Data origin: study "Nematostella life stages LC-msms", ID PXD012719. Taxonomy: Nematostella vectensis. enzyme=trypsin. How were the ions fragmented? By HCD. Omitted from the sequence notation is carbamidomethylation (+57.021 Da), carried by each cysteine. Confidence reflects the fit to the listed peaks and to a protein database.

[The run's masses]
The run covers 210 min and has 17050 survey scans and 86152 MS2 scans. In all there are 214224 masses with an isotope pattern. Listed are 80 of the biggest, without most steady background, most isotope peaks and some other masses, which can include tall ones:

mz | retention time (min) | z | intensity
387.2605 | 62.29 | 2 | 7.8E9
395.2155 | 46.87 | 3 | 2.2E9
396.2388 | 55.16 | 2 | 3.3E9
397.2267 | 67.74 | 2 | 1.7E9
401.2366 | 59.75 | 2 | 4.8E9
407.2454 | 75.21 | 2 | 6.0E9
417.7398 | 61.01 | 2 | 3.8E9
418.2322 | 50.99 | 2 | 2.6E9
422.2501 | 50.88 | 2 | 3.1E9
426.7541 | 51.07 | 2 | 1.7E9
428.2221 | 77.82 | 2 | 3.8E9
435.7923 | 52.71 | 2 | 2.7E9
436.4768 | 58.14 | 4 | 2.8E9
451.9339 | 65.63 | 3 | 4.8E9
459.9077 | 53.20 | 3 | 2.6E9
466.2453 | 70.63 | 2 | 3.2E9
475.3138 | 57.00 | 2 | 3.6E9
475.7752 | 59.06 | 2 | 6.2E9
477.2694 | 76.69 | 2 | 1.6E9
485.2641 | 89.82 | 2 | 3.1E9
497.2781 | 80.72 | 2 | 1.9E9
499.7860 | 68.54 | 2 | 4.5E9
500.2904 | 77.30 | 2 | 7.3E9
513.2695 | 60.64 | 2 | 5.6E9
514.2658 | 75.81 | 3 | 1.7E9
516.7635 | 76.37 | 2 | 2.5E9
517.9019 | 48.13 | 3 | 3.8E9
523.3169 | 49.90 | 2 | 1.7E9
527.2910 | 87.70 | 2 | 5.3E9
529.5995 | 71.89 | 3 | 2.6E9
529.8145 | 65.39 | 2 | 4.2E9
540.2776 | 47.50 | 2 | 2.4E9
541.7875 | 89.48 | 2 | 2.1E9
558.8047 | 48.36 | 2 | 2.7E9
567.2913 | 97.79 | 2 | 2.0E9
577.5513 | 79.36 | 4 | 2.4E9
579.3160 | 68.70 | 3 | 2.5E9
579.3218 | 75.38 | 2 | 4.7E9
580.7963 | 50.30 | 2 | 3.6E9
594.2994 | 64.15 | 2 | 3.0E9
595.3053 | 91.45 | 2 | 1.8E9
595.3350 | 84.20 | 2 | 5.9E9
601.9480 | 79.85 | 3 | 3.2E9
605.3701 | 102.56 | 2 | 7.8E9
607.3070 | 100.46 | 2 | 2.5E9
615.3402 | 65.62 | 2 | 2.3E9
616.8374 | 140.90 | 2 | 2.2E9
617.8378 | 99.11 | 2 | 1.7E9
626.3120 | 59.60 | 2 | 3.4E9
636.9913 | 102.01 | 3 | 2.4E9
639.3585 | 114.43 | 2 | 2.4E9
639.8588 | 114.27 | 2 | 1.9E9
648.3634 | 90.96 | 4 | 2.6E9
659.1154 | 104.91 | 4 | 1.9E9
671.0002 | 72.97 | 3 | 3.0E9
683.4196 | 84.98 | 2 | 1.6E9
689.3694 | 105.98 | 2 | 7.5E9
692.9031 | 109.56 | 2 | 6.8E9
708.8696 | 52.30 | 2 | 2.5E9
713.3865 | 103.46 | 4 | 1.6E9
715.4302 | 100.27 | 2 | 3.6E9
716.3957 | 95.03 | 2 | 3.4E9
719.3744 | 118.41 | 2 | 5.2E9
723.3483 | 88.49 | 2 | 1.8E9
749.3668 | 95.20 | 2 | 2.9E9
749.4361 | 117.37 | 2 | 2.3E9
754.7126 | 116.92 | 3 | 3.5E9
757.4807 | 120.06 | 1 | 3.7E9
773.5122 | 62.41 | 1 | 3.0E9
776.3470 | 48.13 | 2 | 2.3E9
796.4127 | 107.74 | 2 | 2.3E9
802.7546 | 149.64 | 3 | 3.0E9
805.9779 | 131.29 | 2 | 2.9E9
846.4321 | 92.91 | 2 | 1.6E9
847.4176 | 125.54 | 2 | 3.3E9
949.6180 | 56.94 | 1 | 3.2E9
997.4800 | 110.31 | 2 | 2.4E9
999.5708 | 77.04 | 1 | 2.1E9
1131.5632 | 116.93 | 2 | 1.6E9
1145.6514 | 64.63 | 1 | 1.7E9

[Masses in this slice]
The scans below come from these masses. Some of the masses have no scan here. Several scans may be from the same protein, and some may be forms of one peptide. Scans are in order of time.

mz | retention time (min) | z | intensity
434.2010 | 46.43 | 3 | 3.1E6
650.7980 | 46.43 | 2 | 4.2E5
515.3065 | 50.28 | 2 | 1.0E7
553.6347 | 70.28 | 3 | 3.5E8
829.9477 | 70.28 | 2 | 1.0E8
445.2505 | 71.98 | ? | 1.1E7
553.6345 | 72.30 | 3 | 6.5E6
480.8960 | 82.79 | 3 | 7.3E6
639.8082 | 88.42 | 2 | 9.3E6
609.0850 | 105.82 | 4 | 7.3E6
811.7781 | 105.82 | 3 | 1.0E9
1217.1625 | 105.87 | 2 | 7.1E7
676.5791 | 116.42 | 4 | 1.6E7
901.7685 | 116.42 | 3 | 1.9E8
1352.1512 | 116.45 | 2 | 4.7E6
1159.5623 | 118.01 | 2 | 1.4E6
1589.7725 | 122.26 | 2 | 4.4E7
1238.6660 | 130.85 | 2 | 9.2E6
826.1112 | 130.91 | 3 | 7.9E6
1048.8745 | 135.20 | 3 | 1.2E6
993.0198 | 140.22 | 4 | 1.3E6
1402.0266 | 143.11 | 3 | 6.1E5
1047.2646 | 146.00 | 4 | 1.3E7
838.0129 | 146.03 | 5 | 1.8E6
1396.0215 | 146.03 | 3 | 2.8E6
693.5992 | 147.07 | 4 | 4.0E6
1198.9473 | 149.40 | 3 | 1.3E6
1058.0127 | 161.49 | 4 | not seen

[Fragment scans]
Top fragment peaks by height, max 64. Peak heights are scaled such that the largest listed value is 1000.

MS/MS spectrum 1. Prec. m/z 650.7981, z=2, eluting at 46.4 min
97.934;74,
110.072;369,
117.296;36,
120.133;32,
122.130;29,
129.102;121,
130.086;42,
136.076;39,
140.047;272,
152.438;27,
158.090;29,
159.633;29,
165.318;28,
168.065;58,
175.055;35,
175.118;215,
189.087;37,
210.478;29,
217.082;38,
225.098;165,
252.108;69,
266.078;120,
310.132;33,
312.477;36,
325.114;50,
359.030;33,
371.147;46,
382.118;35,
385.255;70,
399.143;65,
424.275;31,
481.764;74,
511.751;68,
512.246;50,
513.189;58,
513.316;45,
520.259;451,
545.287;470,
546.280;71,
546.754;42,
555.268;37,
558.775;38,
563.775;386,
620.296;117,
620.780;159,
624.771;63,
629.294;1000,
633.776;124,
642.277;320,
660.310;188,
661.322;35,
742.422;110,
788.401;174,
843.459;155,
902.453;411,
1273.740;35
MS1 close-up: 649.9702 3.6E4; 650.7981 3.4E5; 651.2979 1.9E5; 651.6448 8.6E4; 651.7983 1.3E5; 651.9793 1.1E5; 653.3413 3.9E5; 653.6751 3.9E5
Annotated peaks: y1 +R = 175.118; y3 +PI = 385.255; y4 +C = 545.287; y5 +D = 660.310; y6 +K = 788.401; y7 +N = 902.453; y8(2+) +H = 520.259; y9(2+) +S = 563.775; b1 +[Carbamyl]-M = 175.055; b3 +SH = 399.143; b4 +N = 513.189; y1-17 = 158.090; y8-17(2+) = 511.751; y9-17(2+) = 555.268; a3 = 371.147; parent-17(2+) = 642.277; internal SH = 225.098; internal HN = 252.108; immonium H = 110.072
Proposed peptides:
1) [Carbamyl]-MSHNKDCPIR, probability 85%
Protein: a variant or close relative of Amidohydrolase 3 domain-containing protein (NEMVEDRAFT_v1g202708, A7RVE1)

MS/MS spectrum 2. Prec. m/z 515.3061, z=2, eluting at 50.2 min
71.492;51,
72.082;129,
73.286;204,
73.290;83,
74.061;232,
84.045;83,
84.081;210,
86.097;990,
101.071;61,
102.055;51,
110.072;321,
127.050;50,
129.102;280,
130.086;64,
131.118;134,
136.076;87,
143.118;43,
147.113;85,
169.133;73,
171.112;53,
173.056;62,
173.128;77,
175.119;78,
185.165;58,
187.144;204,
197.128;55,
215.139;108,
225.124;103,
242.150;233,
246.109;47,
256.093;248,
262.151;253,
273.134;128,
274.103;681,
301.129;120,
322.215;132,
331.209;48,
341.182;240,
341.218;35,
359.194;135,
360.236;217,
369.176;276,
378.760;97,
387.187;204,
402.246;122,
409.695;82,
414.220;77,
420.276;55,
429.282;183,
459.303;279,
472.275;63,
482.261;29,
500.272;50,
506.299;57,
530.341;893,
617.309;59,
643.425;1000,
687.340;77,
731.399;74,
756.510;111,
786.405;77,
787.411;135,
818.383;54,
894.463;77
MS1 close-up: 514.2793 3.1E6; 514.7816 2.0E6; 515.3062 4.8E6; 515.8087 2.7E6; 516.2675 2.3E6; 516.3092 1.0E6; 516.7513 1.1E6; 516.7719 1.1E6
Annotated peaks: y1 +K = 147.113; y3 +GR = 360.236; y4 +V = 459.303; y5 +A = 530.341; y6 +L = 643.425; y6(2+) = 322.215; y7 +I = 756.510; y7(2+) = 378.760; y8(2+) +T = 429.282; b2 +GD = 173.056; b3 +T = 274.103; b4 +I = 387.187; b5 +L = 500.272; y1-18 = 129.102; y1-17 = 130.086; y8-18(2+) = 420.276; b3-18 = 256.093; b4-18 = 369.176; b5-18 = 482.261; a3 = 246.109; a4 = 359.194; a5 = 472.275; parent-18(2+) = 506.299; internal AV-28 = 143.118; internal AV = 171.112; internal TI-28 = 187.144; internal TI-18 = 197.128; internal TI = 215.139; internal LAVG = 341.218; immonium V = 72.082; immonium T = 74.061; immonium K-17 = 84.081; immonium L/I = 86.097
Proposed peptides:
1) GDTILAVGRK, probability 99%
Protein: Amidohydrolase 3 domain-containing protein (NEMVEDRAFT_v1g202708, A7RVE1)

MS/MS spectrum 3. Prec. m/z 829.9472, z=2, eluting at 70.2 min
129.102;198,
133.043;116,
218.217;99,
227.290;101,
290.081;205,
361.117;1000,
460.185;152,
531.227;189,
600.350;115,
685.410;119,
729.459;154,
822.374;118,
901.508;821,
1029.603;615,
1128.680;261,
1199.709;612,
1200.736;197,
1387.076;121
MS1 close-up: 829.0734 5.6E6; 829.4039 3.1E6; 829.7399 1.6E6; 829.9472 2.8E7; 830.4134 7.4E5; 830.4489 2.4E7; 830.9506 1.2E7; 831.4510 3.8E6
Annotated peaks: y7 = 729.459; y9 +GD = 901.508; y10 +K = 1029.603; y11 +V = 1128.680; y12 +A = 1199.709; y14(2+) +AV = 685.410; b2 +CE = 290.081; b3 +A = 361.117; b4 +V = 460.185; b5 +A = 531.227; a1 = 133.043
Proposed peptides:
1) CEAVAVKGDTILAVGR, probability 90%
Protein: Amidohydrolase 3 domain-containing protein (NEMVEDRAFT_v1g202708, A7RVE1)

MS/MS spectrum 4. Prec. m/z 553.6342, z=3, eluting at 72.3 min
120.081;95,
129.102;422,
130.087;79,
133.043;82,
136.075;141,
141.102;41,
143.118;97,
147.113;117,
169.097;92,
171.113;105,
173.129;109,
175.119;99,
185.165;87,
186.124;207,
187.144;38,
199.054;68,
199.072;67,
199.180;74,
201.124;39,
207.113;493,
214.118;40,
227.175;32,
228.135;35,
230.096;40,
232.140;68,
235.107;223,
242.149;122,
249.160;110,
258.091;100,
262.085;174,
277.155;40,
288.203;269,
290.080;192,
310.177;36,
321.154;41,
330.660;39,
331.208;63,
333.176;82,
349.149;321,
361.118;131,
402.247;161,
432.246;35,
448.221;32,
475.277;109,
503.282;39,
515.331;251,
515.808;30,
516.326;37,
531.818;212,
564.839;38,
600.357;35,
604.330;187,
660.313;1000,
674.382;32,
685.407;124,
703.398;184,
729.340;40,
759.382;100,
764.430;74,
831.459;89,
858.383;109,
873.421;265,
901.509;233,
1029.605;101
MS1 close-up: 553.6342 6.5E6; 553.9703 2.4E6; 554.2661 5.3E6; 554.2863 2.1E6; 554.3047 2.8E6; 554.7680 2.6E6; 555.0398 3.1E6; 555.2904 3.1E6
The same neutral mass as scan 3, at another charge, but 2 min later. The peaks in common include scan 3's b2, b3, y9, y10 and y14(2+).
Annotated peaks: y1 +R = 175.119; y2 +G = 232.140; y3 +V = 331.208; y4 +A = 402.247; y5 +L = 515.331; y9 = 901.509; y10 +K = 1029.605; y11(2+) +V = 564.839; y12(2+) +A = 600.357; y14(2+) +AV = 685.407; b2 +CE = 290.080; b3 +A = 361.118; a1 = 133.043; a2 = 262.085; internal AVG = 228.135; internal AVA = 242.149
Proposed peptides:
1) CEAVAVKGDTILAVGR, probability 99%
Protein: Amidohydrolase 3 domain-containing protein (NEMVEDRAFT_v1g202708, A7RVE1)

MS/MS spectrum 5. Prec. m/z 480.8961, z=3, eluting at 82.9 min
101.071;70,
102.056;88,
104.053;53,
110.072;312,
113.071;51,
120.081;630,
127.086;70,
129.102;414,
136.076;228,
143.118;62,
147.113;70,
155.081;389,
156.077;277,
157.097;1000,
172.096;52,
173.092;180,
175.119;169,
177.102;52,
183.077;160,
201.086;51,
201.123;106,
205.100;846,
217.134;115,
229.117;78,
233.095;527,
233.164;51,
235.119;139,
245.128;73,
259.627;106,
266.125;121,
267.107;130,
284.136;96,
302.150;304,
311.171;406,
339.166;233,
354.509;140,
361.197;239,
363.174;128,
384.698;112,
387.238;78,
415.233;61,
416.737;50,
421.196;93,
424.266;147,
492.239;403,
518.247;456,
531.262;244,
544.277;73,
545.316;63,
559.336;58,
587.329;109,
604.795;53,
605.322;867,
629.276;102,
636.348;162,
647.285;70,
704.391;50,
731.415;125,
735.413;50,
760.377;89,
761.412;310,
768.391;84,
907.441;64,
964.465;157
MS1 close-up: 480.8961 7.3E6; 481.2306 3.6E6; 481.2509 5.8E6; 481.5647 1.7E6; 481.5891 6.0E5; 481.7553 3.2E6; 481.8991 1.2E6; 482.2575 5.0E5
Annotated peaks: y1 +H = 156.077; y2 +Q = 284.136; y3 +H = 421.196; y4 +P = 518.247; y4(2+) = 259.627; y5 +E = 647.285; y6 +I = 760.377; y7 +F = 907.441; y8 +G = 964.465; y9(2+) +P = 531.262; y9(3+) = 354.509; y10(2+) +F = 604.795; b2 +TM = 233.095; y2-18 = 266.125; y2-17 = 267.107; y5-18 = 629.276; a2 = 205.100; internal FPG = 302.150; internal PHQ = 363.174; internal PGFI = 415.233; internal PGFIE = 544.277; immonium Q = 101.071; immonium E = 102.056; immonium M = 104.053; immonium H = 110.072; immonium F = 120.081
Proposed peptides:
1) TMFPGFIEPHQH, probability 99%
Protein: Amidohydrolase 3 domain-containing protein (NEMVEDRAFT_v1g202708, A7RVE1)

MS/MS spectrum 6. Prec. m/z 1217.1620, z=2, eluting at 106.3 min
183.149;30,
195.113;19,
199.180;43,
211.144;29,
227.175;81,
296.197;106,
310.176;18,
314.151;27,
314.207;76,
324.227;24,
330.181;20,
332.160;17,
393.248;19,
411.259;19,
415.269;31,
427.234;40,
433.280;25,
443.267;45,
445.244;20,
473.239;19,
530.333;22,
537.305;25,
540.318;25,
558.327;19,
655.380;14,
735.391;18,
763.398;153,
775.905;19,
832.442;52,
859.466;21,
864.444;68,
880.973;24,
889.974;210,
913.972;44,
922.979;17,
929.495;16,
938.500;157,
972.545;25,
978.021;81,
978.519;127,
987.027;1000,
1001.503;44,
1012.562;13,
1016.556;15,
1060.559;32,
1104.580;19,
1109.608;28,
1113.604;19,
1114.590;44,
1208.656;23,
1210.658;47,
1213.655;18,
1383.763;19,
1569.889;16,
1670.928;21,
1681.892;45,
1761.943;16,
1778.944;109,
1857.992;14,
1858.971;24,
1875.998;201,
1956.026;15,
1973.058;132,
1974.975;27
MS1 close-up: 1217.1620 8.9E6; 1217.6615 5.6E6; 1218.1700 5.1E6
Annotated peaks: y2 +YK = 310.176; y4 +NL = 537.305; y6 +PE = 763.398; y7 +T = 864.444; y8 +H = 1001.503; y9 +L = 1114.590; y10 +V = 1213.655; y12 +GL = 1383.763; y15 +PSN = 1681.892; y16 +P = 1778.944; y16(2+) = 889.974; y17 +P = 1875.998; y17(2+) = 938.500; y18 +P = 1973.058; y18(2+) = 987.027; y19(2+) +F = 1060.559; b2 +IL = 227.175; b3 +S = 314.207; b5 +FP = 558.327; b6 +P = 655.380; b15 = 1569.889; b16 +T = 1670.928; y15-18(2+) = 832.442; y16-18(2+) = 880.973; y17-18 = 1857.992; y17-17 = 1858.971; y17-18(2+) = 929.495; y18-17 = 1956.026; y18-18(2+) = 978.021; y18-17(2+) = 978.519; b3-18 = 296.197; b4-18 = 443.267; b5-18 = 540.318; a2 = 199.180; a5 = 530.333; parent-17(2+) = 1208.656; internal PP = 195.113; internal SFP-18 = 314.151; internal SFP = 332.160; internal LSFP = 445.244
Proposed peptides:
1) ILSFPPPPSNGLVLHTPENLYK, probability 99%
Protein: a variant or close relative of Amidohydrolase 3 domain-containing protein (NEMVEDRAFT_v1g202708, A7RVE1)

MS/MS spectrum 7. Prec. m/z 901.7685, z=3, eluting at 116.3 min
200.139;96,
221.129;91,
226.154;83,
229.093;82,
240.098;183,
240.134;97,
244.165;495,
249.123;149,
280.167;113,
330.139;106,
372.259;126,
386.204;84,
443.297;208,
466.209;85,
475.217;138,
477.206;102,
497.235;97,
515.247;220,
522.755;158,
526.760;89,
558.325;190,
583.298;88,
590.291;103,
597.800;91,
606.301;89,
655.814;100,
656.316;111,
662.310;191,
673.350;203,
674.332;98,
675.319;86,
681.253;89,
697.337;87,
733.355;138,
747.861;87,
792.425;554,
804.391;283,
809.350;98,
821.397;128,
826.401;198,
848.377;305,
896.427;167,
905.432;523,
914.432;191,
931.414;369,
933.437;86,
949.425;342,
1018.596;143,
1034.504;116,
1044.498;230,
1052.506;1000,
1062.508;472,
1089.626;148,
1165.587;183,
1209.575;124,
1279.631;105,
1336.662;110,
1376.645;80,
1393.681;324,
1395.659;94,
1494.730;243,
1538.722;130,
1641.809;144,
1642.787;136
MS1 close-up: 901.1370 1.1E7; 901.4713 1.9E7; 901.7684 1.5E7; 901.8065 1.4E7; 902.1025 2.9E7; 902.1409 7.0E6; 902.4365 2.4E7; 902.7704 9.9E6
Annotated peaks: y2 +PK = 244.165; y3 +K = 372.259; y4 +A = 443.297; y5 +D = 558.325; y6 +D = 673.350; y7 +M = 804.391; y8 +T = 905.432; y9 +F = 1052.506; y9(2+) = 526.760; y10 +I = 1165.587; y10(2+) = 583.298; y11 +N = 1279.631; y12 +G = 1336.662; y13 +G = 1393.681; y13(2+) = 697.337; y14 +T = 1494.730; y14(2+) = 747.861; y15 +F = 1641.809; y15(2+) = 821.397; b3 +[Acetyl]-SQK = 386.204; b4 +E = 515.247; b5 +F = 662.310; b6 +A = 733.355; b7 +D = 848.377; b8 +T = 949.425; b8(2+) = 475.217; b9 +I = 1062.508; b10 +F = 1209.575; b11(2+) +T = 655.814; b14 +GGN = 1538.722; b15(2+) +I = 826.401; y2-18 = 226.154; y6-17 = 656.316; y9-18 = 1034.504; y13-17 = 1376.645; b2-18 = 240.098; b4-18 = 497.235; b4-18(2+) = 249.123; b8-18 = 931.414; b8-18(2+) = 466.209; b9-18 = 1044.498; b9-18(2+) = 522.755; b12-18(2+) = 675.319; internal AK = 200.139; internal GGN = 229.093; internal TGGN = 330.139
Proposed peptides:
1) [Acetyl]-SQKEFADTIFTGGNIFTMDDAKPK, probability 99%
Protein: Amidohydrolase 3 domain-containing protein (NEMVEDRAFT_v1g202708, A7RVE1)

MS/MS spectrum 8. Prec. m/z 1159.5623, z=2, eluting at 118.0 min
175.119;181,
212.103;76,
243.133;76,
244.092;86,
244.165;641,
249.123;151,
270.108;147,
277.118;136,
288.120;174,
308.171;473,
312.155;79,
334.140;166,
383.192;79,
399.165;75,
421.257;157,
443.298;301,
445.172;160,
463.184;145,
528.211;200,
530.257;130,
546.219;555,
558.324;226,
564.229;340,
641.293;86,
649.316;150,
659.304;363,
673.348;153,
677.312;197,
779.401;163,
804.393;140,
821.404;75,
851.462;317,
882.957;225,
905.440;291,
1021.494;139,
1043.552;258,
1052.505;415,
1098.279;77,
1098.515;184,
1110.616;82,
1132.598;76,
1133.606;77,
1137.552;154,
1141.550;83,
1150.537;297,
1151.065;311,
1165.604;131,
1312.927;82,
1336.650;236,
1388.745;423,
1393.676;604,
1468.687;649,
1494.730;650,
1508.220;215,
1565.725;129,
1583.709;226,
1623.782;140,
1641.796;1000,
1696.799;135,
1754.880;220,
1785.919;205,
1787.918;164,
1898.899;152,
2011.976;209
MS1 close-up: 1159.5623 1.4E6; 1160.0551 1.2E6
Relative to scan 7, this peptide measures about 385.17 Da lighter. Recurring here: that scan's y8, y9, y10, y12, y13, y14, y15 and y15(2+).
Annotated peaks: y2 +PK = 244.165; y4 +AK = 443.298; y5 +D = 558.324; y6 +D = 673.348; y7 +M = 804.393; y8 +T = 905.440; y9 +F = 1052.505; y10 +I = 1165.604; y12 +GN = 1336.650; y13 +G = 1393.676; y14 +T = 1494.730; y15 +F = 1641.796; y15(2+) = 821.404; y16 +I = 1754.880; y19(2+) +ADT = 1021.494; b2 +EF = 277.118; b4 +AD = 463.184; b5 +T = 564.229; b6 +I = 677.312; y15-18 = 1623.782; b4-18 = 445.172; b5-18 = 546.219; b6-18 = 659.304; a2 = 249.123; a6 = 649.316; parent-18(2+) = 1150.537; internal ADT-18 = 270.108; internal ADT = 288.120; internal FAD = 334.140
Proposed peptides:
1) EFADTIFTGGNIFTMDDAKPK, probability 90%
Protein: Amidohydrolase 3 domain-containing protein (NEMVEDRAFT_v1g202708, A7RVE1)

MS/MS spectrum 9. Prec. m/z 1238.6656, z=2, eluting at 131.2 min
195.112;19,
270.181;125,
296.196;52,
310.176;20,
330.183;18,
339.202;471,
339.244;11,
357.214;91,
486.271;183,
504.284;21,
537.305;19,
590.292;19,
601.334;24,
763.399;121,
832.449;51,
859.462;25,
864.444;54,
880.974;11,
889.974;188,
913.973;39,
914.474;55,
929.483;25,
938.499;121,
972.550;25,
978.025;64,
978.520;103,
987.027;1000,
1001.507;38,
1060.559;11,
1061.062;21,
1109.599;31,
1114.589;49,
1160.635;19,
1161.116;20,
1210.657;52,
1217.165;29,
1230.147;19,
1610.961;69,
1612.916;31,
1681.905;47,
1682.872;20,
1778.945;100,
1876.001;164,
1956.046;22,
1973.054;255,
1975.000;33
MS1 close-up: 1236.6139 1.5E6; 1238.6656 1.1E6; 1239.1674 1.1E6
Against scan 6, this peptide measures about 43.01 Da heavier. Shared peaks include that scan's y15, y16, y16(2+), y17, y17(2+), y18, y18(2+) and y19(2+). Moved by the same mass: scan 6's b2 to 270.181, b3 to 357.214, b5 to 601.334.
Annotated peaks: y2 +YK = 310.176; y4 +NL = 537.305; y6 +PE = 763.399; y7 +T = 864.444; y8 +H = 1001.507; y9 +L = 1114.589; y15 = 1681.905; y16 +P = 1778.945; y16(2+) = 889.974; y17 +P = 1876.001; y17(2+) = 938.499; y18 +P = 1973.054; y18(2+) = 987.027; y19(2+) +F = 1060.559; y21(2+) +LS = 1160.635; b2 +[Carbamyl]-IL = 270.181; b3 +S = 357.214; b4 +F = 504.284; b5 +P = 601.334; y15-18(2+) = 832.449; y16-18(2+) = 880.974; y18-17 = 1956.046; y18-18(2+) = 978.025; y18-17(2+) = 978.520; b3-18 = 339.202; b4-18 = 486.271; parent-17(2+) = 1230.147; internal PP = 195.112; internal PPPPSN = 590.292; y19(2+) isotope = 1061.062
Proposed peptides:
1) [Carbamyl]-ILSFPPPPSNGLVLHTPENLYK, probability 85%
Protein: a variant or close relative of Amidohydrolase 3 domain-containing protein (NEMVEDRAFT_v1g202708, A7RVE1)

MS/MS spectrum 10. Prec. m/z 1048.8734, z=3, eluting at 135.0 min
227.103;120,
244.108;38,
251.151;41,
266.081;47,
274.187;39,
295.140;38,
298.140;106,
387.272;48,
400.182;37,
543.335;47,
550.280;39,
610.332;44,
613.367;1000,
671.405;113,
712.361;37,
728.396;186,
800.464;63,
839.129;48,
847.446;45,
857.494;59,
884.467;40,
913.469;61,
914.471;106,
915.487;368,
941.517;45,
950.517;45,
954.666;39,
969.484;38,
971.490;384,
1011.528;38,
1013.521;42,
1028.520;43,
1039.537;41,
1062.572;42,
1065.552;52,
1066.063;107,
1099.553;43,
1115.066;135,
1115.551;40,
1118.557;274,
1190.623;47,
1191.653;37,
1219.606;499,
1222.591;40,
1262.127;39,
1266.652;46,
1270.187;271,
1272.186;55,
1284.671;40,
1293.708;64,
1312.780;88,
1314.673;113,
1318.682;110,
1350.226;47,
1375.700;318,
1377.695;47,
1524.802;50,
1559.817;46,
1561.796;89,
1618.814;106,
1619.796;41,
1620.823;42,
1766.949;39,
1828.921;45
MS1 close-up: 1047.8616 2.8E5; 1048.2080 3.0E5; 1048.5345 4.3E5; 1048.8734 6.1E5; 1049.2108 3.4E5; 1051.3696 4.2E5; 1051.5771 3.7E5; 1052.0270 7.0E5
Annotated peaks: y2 +VR = 274.187; y3 +L = 387.272; y5 +PE = 613.367; y6 +D = 728.396; y7 +W = 914.471; y8 +G = 971.490; y9 +F = 1118.557; y10 +T = 1219.606; y11 +V = 1318.682; y12 +G = 1375.700; y13 +W = 1561.796; y14 +G = 1618.814; y16 +PL = 1828.921; b5 = 543.335; b8 +SAV = 800.464; b9 +D = 915.487; b13 = 1314.673; b15 +PL = 1524.802; b17(2+) +GW = 884.467; b22(2+) = 1115.066; y18-18(2+) = 1013.521; internal PE = 227.103; internal GW = 244.108; internal PSQS = 400.182; internal PLGWGV = 610.332
Proposed peptides:
1) IMKGISAVDPSQSPLGWGVTFGWDPELVR isolated at M+2, probability 99%
Protein: Amidohydrolase 3 domain-containing protein (NEMVEDRAFT_v1g202708, A7RVE1)

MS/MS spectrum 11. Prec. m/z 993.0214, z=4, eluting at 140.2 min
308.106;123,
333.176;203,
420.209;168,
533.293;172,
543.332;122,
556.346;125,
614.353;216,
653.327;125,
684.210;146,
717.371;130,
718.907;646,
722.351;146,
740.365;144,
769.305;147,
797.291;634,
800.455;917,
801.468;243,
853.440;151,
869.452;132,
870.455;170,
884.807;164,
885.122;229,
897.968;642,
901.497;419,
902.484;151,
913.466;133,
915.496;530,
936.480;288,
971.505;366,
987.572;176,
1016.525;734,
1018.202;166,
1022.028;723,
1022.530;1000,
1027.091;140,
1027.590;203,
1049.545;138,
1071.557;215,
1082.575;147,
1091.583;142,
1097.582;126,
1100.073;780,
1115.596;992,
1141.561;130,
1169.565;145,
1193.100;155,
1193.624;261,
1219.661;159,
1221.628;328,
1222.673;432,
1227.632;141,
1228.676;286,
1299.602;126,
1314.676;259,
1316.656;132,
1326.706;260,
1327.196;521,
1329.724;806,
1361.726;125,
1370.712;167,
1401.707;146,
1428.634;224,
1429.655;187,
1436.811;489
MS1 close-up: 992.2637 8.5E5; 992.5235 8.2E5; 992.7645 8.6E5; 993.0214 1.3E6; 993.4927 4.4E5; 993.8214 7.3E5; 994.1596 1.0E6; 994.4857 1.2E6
Annotated peaks: y3 +DAK = 333.176; y6 +PAL = 614.353; y13 = 1436.811; y13(2+) = 718.907; y15(2+) +WD = 869.452; y16(2+) +G = 897.968; y17(2+) +F = 971.505; y18(2+) +T = 1022.028; y19(2+) +V = 1071.557; y20(2+) +G = 1100.073; y21(2+) +W = 1193.100; y22(2+) +G = 1221.628; y24(2+) +PL = 1326.706; y24(3+) = 884.807; b5 = 543.332; b8 +SAV = 800.455; b9 +D = 915.496; b12 +PSQ = 1227.632; b13 +S = 1314.676; y20-17(2+) = 1091.583; b11-17 = 1082.575; y18(2+) isotope = 1022.530
Proposed peptides:
1) IMKGISAVDPSQSPLGWGVTFGWDPELVRDLPALDAK isolated at M+3, probability 90%
Protein: Amidohydrolase 3 domain-containing protein (NEMVEDRAFT_v1g202708, A7RVE1)

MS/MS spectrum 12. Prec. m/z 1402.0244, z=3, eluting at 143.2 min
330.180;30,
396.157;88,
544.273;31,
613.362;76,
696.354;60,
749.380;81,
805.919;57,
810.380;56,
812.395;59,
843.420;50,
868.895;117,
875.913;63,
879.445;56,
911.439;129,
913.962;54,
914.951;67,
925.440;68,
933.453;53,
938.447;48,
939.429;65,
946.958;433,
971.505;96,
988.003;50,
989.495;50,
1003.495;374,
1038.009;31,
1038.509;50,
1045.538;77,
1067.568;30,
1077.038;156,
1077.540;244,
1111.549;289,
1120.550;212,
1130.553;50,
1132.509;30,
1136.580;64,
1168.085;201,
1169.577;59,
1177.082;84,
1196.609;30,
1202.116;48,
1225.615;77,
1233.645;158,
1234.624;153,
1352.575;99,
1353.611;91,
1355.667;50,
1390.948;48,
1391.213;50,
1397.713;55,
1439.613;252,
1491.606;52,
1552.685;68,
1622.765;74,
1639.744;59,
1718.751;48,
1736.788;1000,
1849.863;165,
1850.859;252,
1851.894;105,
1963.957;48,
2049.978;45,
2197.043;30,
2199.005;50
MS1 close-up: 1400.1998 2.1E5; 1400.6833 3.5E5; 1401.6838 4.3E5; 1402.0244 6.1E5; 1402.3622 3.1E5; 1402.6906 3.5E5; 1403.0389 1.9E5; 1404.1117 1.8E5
Annotated peaks: y6 = 696.354; y7 +F = 843.420; y9 +EC = 1132.509; y11 +GY = 1352.575; y12 +S = 1439.613; y13 +I = 1552.685; y14 +S = 1639.744; y15 +P = 1736.788; y15(2+) = 868.895; y16 +L = 1849.863; y16(2+) = 925.440; y18 +SI = 2049.978; y19 +F = 2197.043; b3 +TM[Oxidation]F = 396.157; b7 = 810.380; b8 +E = 939.429; b14 = 1622.765; b15(2+) +Q = 875.913; b16(2+) +A = 911.439; b17(2+) +A = 946.958; b18(2+) +I = 1003.495; b19(2+) +F = 1077.038; b20(2+) +S = 1120.550; b21(2+) +I = 1177.082; b22(2+) +L = 1233.645; y15-18 = 1718.751; b17-17(2+) = 938.447; b20-18(2+) = 1111.549; b21-18(2+) = 1168.085; internal PGFIE = 544.273; b19(2+) isotope = 1077.540; y16 isotope = 1850.859
Proposed peptides:
1) TM[Oxidation]FPGFIEPHQHAIQAAIFSILPSISGYECFSYAEVK isolated at M+2, probability 98%
Protein: Amidohydrolase 3 domain-containing protein (NEMVEDRAFT_v1g202708, A7RVE1)

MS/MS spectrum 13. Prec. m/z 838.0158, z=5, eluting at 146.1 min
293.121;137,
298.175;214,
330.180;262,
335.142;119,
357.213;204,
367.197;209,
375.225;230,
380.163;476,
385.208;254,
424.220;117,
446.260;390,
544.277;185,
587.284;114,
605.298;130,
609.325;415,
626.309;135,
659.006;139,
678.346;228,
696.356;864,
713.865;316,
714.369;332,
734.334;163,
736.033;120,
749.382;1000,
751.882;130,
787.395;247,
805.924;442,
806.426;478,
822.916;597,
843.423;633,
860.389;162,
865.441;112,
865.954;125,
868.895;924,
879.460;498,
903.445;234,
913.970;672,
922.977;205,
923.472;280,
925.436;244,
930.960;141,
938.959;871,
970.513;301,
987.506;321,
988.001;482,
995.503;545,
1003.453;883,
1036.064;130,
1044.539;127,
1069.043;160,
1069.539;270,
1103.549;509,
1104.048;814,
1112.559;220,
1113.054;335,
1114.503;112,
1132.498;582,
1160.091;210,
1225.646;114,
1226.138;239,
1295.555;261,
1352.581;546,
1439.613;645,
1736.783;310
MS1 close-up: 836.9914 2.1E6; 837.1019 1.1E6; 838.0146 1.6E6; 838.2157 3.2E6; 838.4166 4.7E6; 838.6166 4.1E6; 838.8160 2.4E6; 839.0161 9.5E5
Annotated peaks: y3 +EVK = 375.225; y4 +A = 446.260; y5 +Y = 609.325; y6 +S = 696.356; y7 +F = 843.423; y8 +C = 1003.453; y9 +E = 1132.498; y10 +Y = 1295.555; y11 +G = 1352.581; y12 +S = 1439.613; y15 +PSI = 1736.783; y15(2+) = 868.895; y16(2+) +L = 925.436; b3 +TMF = 380.163; b16(2+) = 903.445; b17(2+) +A = 938.959; b17(3+) = 626.309; b18(2+) +I = 995.503; b19(2+) +F = 1069.043; b20(2+) +S = 1112.559; b22(2+) +IL = 1225.646; y3-18 = 357.213; y6-18 = 678.346; y15-17(2+) = 860.389; b20-18(2+) = 1103.549; b20-17(2+) = 1104.048; b21-18(2+) = 1160.091; internal LPS = 298.175; internal PSIS = 385.208; internal PGFIE = 544.277; b19(2+) isotope = 1069.539; b20(2+) isotope = 1113.054; b22(2+) isotope = 1226.138
Proposed peptides:
1) TMFPGFIEPHQHAIQAAIFSILPSISGYECFSYAEVK, probability 99%
Protein: Amidohydrolase 3 domain-containing protein (NEMVEDRAFT_v1g202708, A7RVE1)

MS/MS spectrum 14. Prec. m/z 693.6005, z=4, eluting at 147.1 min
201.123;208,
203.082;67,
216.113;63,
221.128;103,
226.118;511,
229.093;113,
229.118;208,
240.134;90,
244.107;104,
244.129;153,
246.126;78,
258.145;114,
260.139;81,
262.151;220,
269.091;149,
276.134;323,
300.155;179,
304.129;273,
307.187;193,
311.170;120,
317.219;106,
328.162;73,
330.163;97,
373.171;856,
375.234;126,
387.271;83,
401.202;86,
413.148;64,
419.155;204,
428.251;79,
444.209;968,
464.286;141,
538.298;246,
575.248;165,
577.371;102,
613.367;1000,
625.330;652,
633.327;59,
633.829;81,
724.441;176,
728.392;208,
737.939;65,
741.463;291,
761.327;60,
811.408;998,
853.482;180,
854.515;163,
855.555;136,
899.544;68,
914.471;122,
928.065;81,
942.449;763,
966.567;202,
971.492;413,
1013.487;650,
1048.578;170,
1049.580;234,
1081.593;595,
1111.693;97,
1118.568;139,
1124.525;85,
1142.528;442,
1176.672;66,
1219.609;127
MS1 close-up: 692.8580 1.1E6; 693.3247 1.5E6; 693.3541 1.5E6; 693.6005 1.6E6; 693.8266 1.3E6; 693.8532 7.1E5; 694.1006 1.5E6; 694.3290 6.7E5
Annotated peaks: y3 +LVR = 387.271; y5 +PE = 613.367; y5(2+) = 307.187; y6 +D = 728.392; y7 +W = 914.471; y8 +G = 971.492; y9 +F = 1118.568; y10 +T = 1219.609; b3 +GIS = 258.145; b5 +AV = 428.251; b10 = 942.449; b3-18 = 240.134; b4-18 = 311.170; internal SAVD = 373.171
Proposed peptides:
1) GISAVDPSQSPLGWGVTFGWDPELVR isolated at M+1, probability 90%
Protein: Amidohydrolase 3 domain-containing protein (NEMVEDRAFT_v1g202708, A7RVE1)

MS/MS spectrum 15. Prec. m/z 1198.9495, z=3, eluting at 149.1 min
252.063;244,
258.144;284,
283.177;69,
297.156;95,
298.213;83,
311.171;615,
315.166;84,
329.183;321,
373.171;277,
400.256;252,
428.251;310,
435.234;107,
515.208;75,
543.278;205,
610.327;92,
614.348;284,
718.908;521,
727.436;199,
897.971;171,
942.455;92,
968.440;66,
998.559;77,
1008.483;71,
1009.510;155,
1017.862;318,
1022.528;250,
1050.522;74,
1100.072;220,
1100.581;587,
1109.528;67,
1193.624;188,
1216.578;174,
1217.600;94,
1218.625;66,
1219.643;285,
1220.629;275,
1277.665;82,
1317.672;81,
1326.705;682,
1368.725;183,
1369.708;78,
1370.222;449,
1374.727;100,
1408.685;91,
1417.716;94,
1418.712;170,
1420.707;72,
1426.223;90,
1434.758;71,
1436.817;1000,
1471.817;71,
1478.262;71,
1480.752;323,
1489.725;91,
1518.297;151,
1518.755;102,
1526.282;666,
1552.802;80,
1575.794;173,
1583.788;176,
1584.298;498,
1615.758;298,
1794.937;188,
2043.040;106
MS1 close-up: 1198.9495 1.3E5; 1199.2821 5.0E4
Annotated peaks: y6 = 614.348; y7 +L = 727.436; y9 +RD = 998.559; y13 = 1436.817; y13(2+) = 718.908; y16 +GWD = 1794.937; y16(2+) = 897.971; y18 +TF = 2043.040; y20(2+) +GV = 1100.072; y24(2+) = 1326.705; y25(2+) +S = 1370.222; y28(2+) +PSQ = 1526.282; y29(2+) +D = 1583.788; b3 +GIS = 258.144; b4 +A = 329.183; b5 +V = 428.251; b6 +D = 543.278; b10 = 942.455; y3-18 = 315.166; y24-18(2+) = 1317.672; b4-18 = 311.171; a5 = 400.256; internal SAVD = 373.171; y20(2+) isotope = 1100.581; y29(2+) isotope = 1584.298
Proposed peptides:
1) GISAVDPSQSPLGWGVTFGWDPELVRDLPALDAK isolated at M+1, probability 90%
Protein: Amidohydrolase 3 domain-containing protein (NEMVEDRAFT_v1g202708, A7RVE1)

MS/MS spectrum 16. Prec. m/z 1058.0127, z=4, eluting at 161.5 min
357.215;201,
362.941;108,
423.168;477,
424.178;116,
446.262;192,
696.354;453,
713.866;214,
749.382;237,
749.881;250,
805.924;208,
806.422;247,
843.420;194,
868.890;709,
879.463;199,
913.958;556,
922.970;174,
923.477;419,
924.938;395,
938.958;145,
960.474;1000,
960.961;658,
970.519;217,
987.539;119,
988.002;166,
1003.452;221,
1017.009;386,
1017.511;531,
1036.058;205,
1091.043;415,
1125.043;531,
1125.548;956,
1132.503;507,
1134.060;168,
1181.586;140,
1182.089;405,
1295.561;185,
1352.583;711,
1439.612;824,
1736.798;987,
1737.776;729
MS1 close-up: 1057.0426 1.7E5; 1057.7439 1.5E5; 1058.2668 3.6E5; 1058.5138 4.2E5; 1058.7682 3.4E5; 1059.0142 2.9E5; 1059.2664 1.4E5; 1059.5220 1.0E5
Annotated peaks: y4 = 446.262; y6 +SY = 696.354; y7 +F = 843.420; y8 +C = 1003.452; y9 +E = 1132.503; y10 +Y = 1295.561; y11 +G = 1352.583; y12 +S = 1439.612; y15 +PSI = 1736.798; y15(2+) = 868.890; b3 +[Carbamyl]-TMF = 423.168; b16(2+) = 924.938; b17(2+) +A = 960.474; b18(2+) +I = 1017.009; b20(2+) +FS = 1134.060; y3-18 = 357.215; b20-18(2+) = 1125.043; b20-17(2+) = 1125.548; b21-18(2+) = 1181.586; b21-17(2+) = 1182.089; b18(2+) isotope = 1017.511
Proposed peptides:
1) [Carbamyl]-TMFPGFIEPHQHAIQAAIFSILPSISGYECFSYAEVK, probability 35%
Protein: Amidohydrolase 3 domain-containing protein (NEMVEDRAFT_v1g202708, A7RVE1), if the peptide is right

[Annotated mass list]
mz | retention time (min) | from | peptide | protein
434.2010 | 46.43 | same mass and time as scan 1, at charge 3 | [Carbamyl]-MSHNKDCPIR | a variant or close relative of Amidohydrolase 3 domain-containing protein (A7RVE1)
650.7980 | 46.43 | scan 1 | [Carbamyl]-MSHNKDCPIR | a variant or close relative of Amidohydrolase 3 domain-containing protein (A7RVE1)
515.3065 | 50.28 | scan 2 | GDTILAVGRK | Amidohydrolase 3 domain-containing protein (A7RVE1)
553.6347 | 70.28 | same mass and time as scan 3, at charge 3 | CEAVAVKGDTILAVGR | Amidohydrolase 3 domain-containing protein (A7RVE1)
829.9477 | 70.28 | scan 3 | CEAVAVKGDTILAVGR | Amidohydrolase 3 domain-containing protein (A7RVE1)
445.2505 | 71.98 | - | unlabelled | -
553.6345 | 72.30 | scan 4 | CEAVAVKGDTILAVGR | Amidohydrolase 3 domain-containing protein (A7RVE1)
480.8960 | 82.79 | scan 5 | TMFPGFIEPHQH | Amidohydrolase 3 domain-containing protein (A7RVE1)
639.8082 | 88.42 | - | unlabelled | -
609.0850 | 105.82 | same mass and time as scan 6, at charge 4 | ILSFPPPPSNGLVLHTPENLYK | a variant or close relative of Amidohydrolase 3 domain-containing protein (A7RVE1)
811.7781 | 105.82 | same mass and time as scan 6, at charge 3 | ILSFPPPPSNGLVLHTPENLYK | a variant or close relative of Amidohydrolase 3 domain-containing protein (A7RVE1)
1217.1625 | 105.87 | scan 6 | ILSFPPPPSNGLVLHTPENLYK | a variant or close relative of Amidohydrolase 3 domain-containing protein (A7RVE1)
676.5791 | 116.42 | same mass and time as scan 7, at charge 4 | [Acetyl]-SQKEFADTIFTGGNIFTMDDAKPK | Amidohydrolase 3 domain-containing protein (A7RVE1)
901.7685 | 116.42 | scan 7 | [Acetyl]-SQKEFADTIFTGGNIFTMDDAKPK | Amidohydrolase 3 domain-containing protein (A7RVE1)
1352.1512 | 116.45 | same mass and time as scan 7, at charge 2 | [Acetyl]-SQKEFADTIFTGGNIFTMDDAKPK | Amidohydrolase 3 domain-containing protein (A7RVE1)
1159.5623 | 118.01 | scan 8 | EFADTIFTGGNIFTMDDAKPK | Amidohydrolase 3 domain-containing protein (A7RVE1)
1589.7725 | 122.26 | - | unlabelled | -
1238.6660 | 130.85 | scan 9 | [Carbamyl]-ILSFPPPPSNGLVLHTPENLYK | a variant or close relative of Amidohydrolase 3 domain-containing protein (A7RVE1)
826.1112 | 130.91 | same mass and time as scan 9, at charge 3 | [Carbamyl]-ILSFPPPPSNGLVLHTPENLYK | a variant or close relative of Amidohydrolase 3 domain-containing protein (A7RVE1)
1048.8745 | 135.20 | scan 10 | IMKGISAVDPSQSPLGWGVTFGWDPELVR isolated at M+2 | Amidohydrolase 3 domain-containing protein (A7RVE1)
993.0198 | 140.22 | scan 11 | IMKGISAVDPSQSPLGWGVTFGWDPELVRDLPALDAK isolated at M+3 | Amidohydrolase 3 domain-containing protein (A7RVE1)
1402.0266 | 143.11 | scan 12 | TM[Oxidation]FPGFIEPHQHAIQAAIFSILPSISGYECFSYAEVK isolated at M+2 | Amidohydrolase 3 domain-containing protein (A7RVE1)
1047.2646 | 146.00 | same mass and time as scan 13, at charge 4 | TMFPGFIEPHQHAIQAAIFSILPSISGYECFSYAEVK | Amidohydrolase 3 domain-containing protein (A7RVE1)
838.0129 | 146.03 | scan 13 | TMFPGFIEPHQHAIQAAIFSILPSISGYECFSYAEVK | Amidohydrolase 3 domain-containing protein (A7RVE1)
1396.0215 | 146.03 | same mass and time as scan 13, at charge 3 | TMFPGFIEPHQHAIQAAIFSILPSISGYECFSYAEVK | Amidohydrolase 3 domain-containing protein (A7RVE1)
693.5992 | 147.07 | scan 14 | GISAVDPSQSPLGWGVTFGWDPELVR isolated at M+1 | Amidohydrolase 3 domain-containing protein (A7RVE1)
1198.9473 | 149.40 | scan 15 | GISAVDPSQSPLGWGVTFGWDPELVRDLPALDAK isolated at M+1 | Amidohydrolase 3 domain-containing protein (A7RVE1)
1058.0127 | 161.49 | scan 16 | [Carbamyl]-TMFPGFIEPHQHAIQAAIFSILPSISGYECFSYAEVK (only a guess) | Amidohydrolase 3 domain-containing protein (A7RVE1), if the peptide is right

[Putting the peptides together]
- Scans 1, 2, 3, 4, 5, 6, 7, 8, 9, 10, 11, 12, 13, 14 and 15: 12 peptides of Amidohydrolase 3 domain-containing protein (NEMVEDRAFT_v1g202708, A7RVE1) or of its close relatives. Scan 16 may belong here too.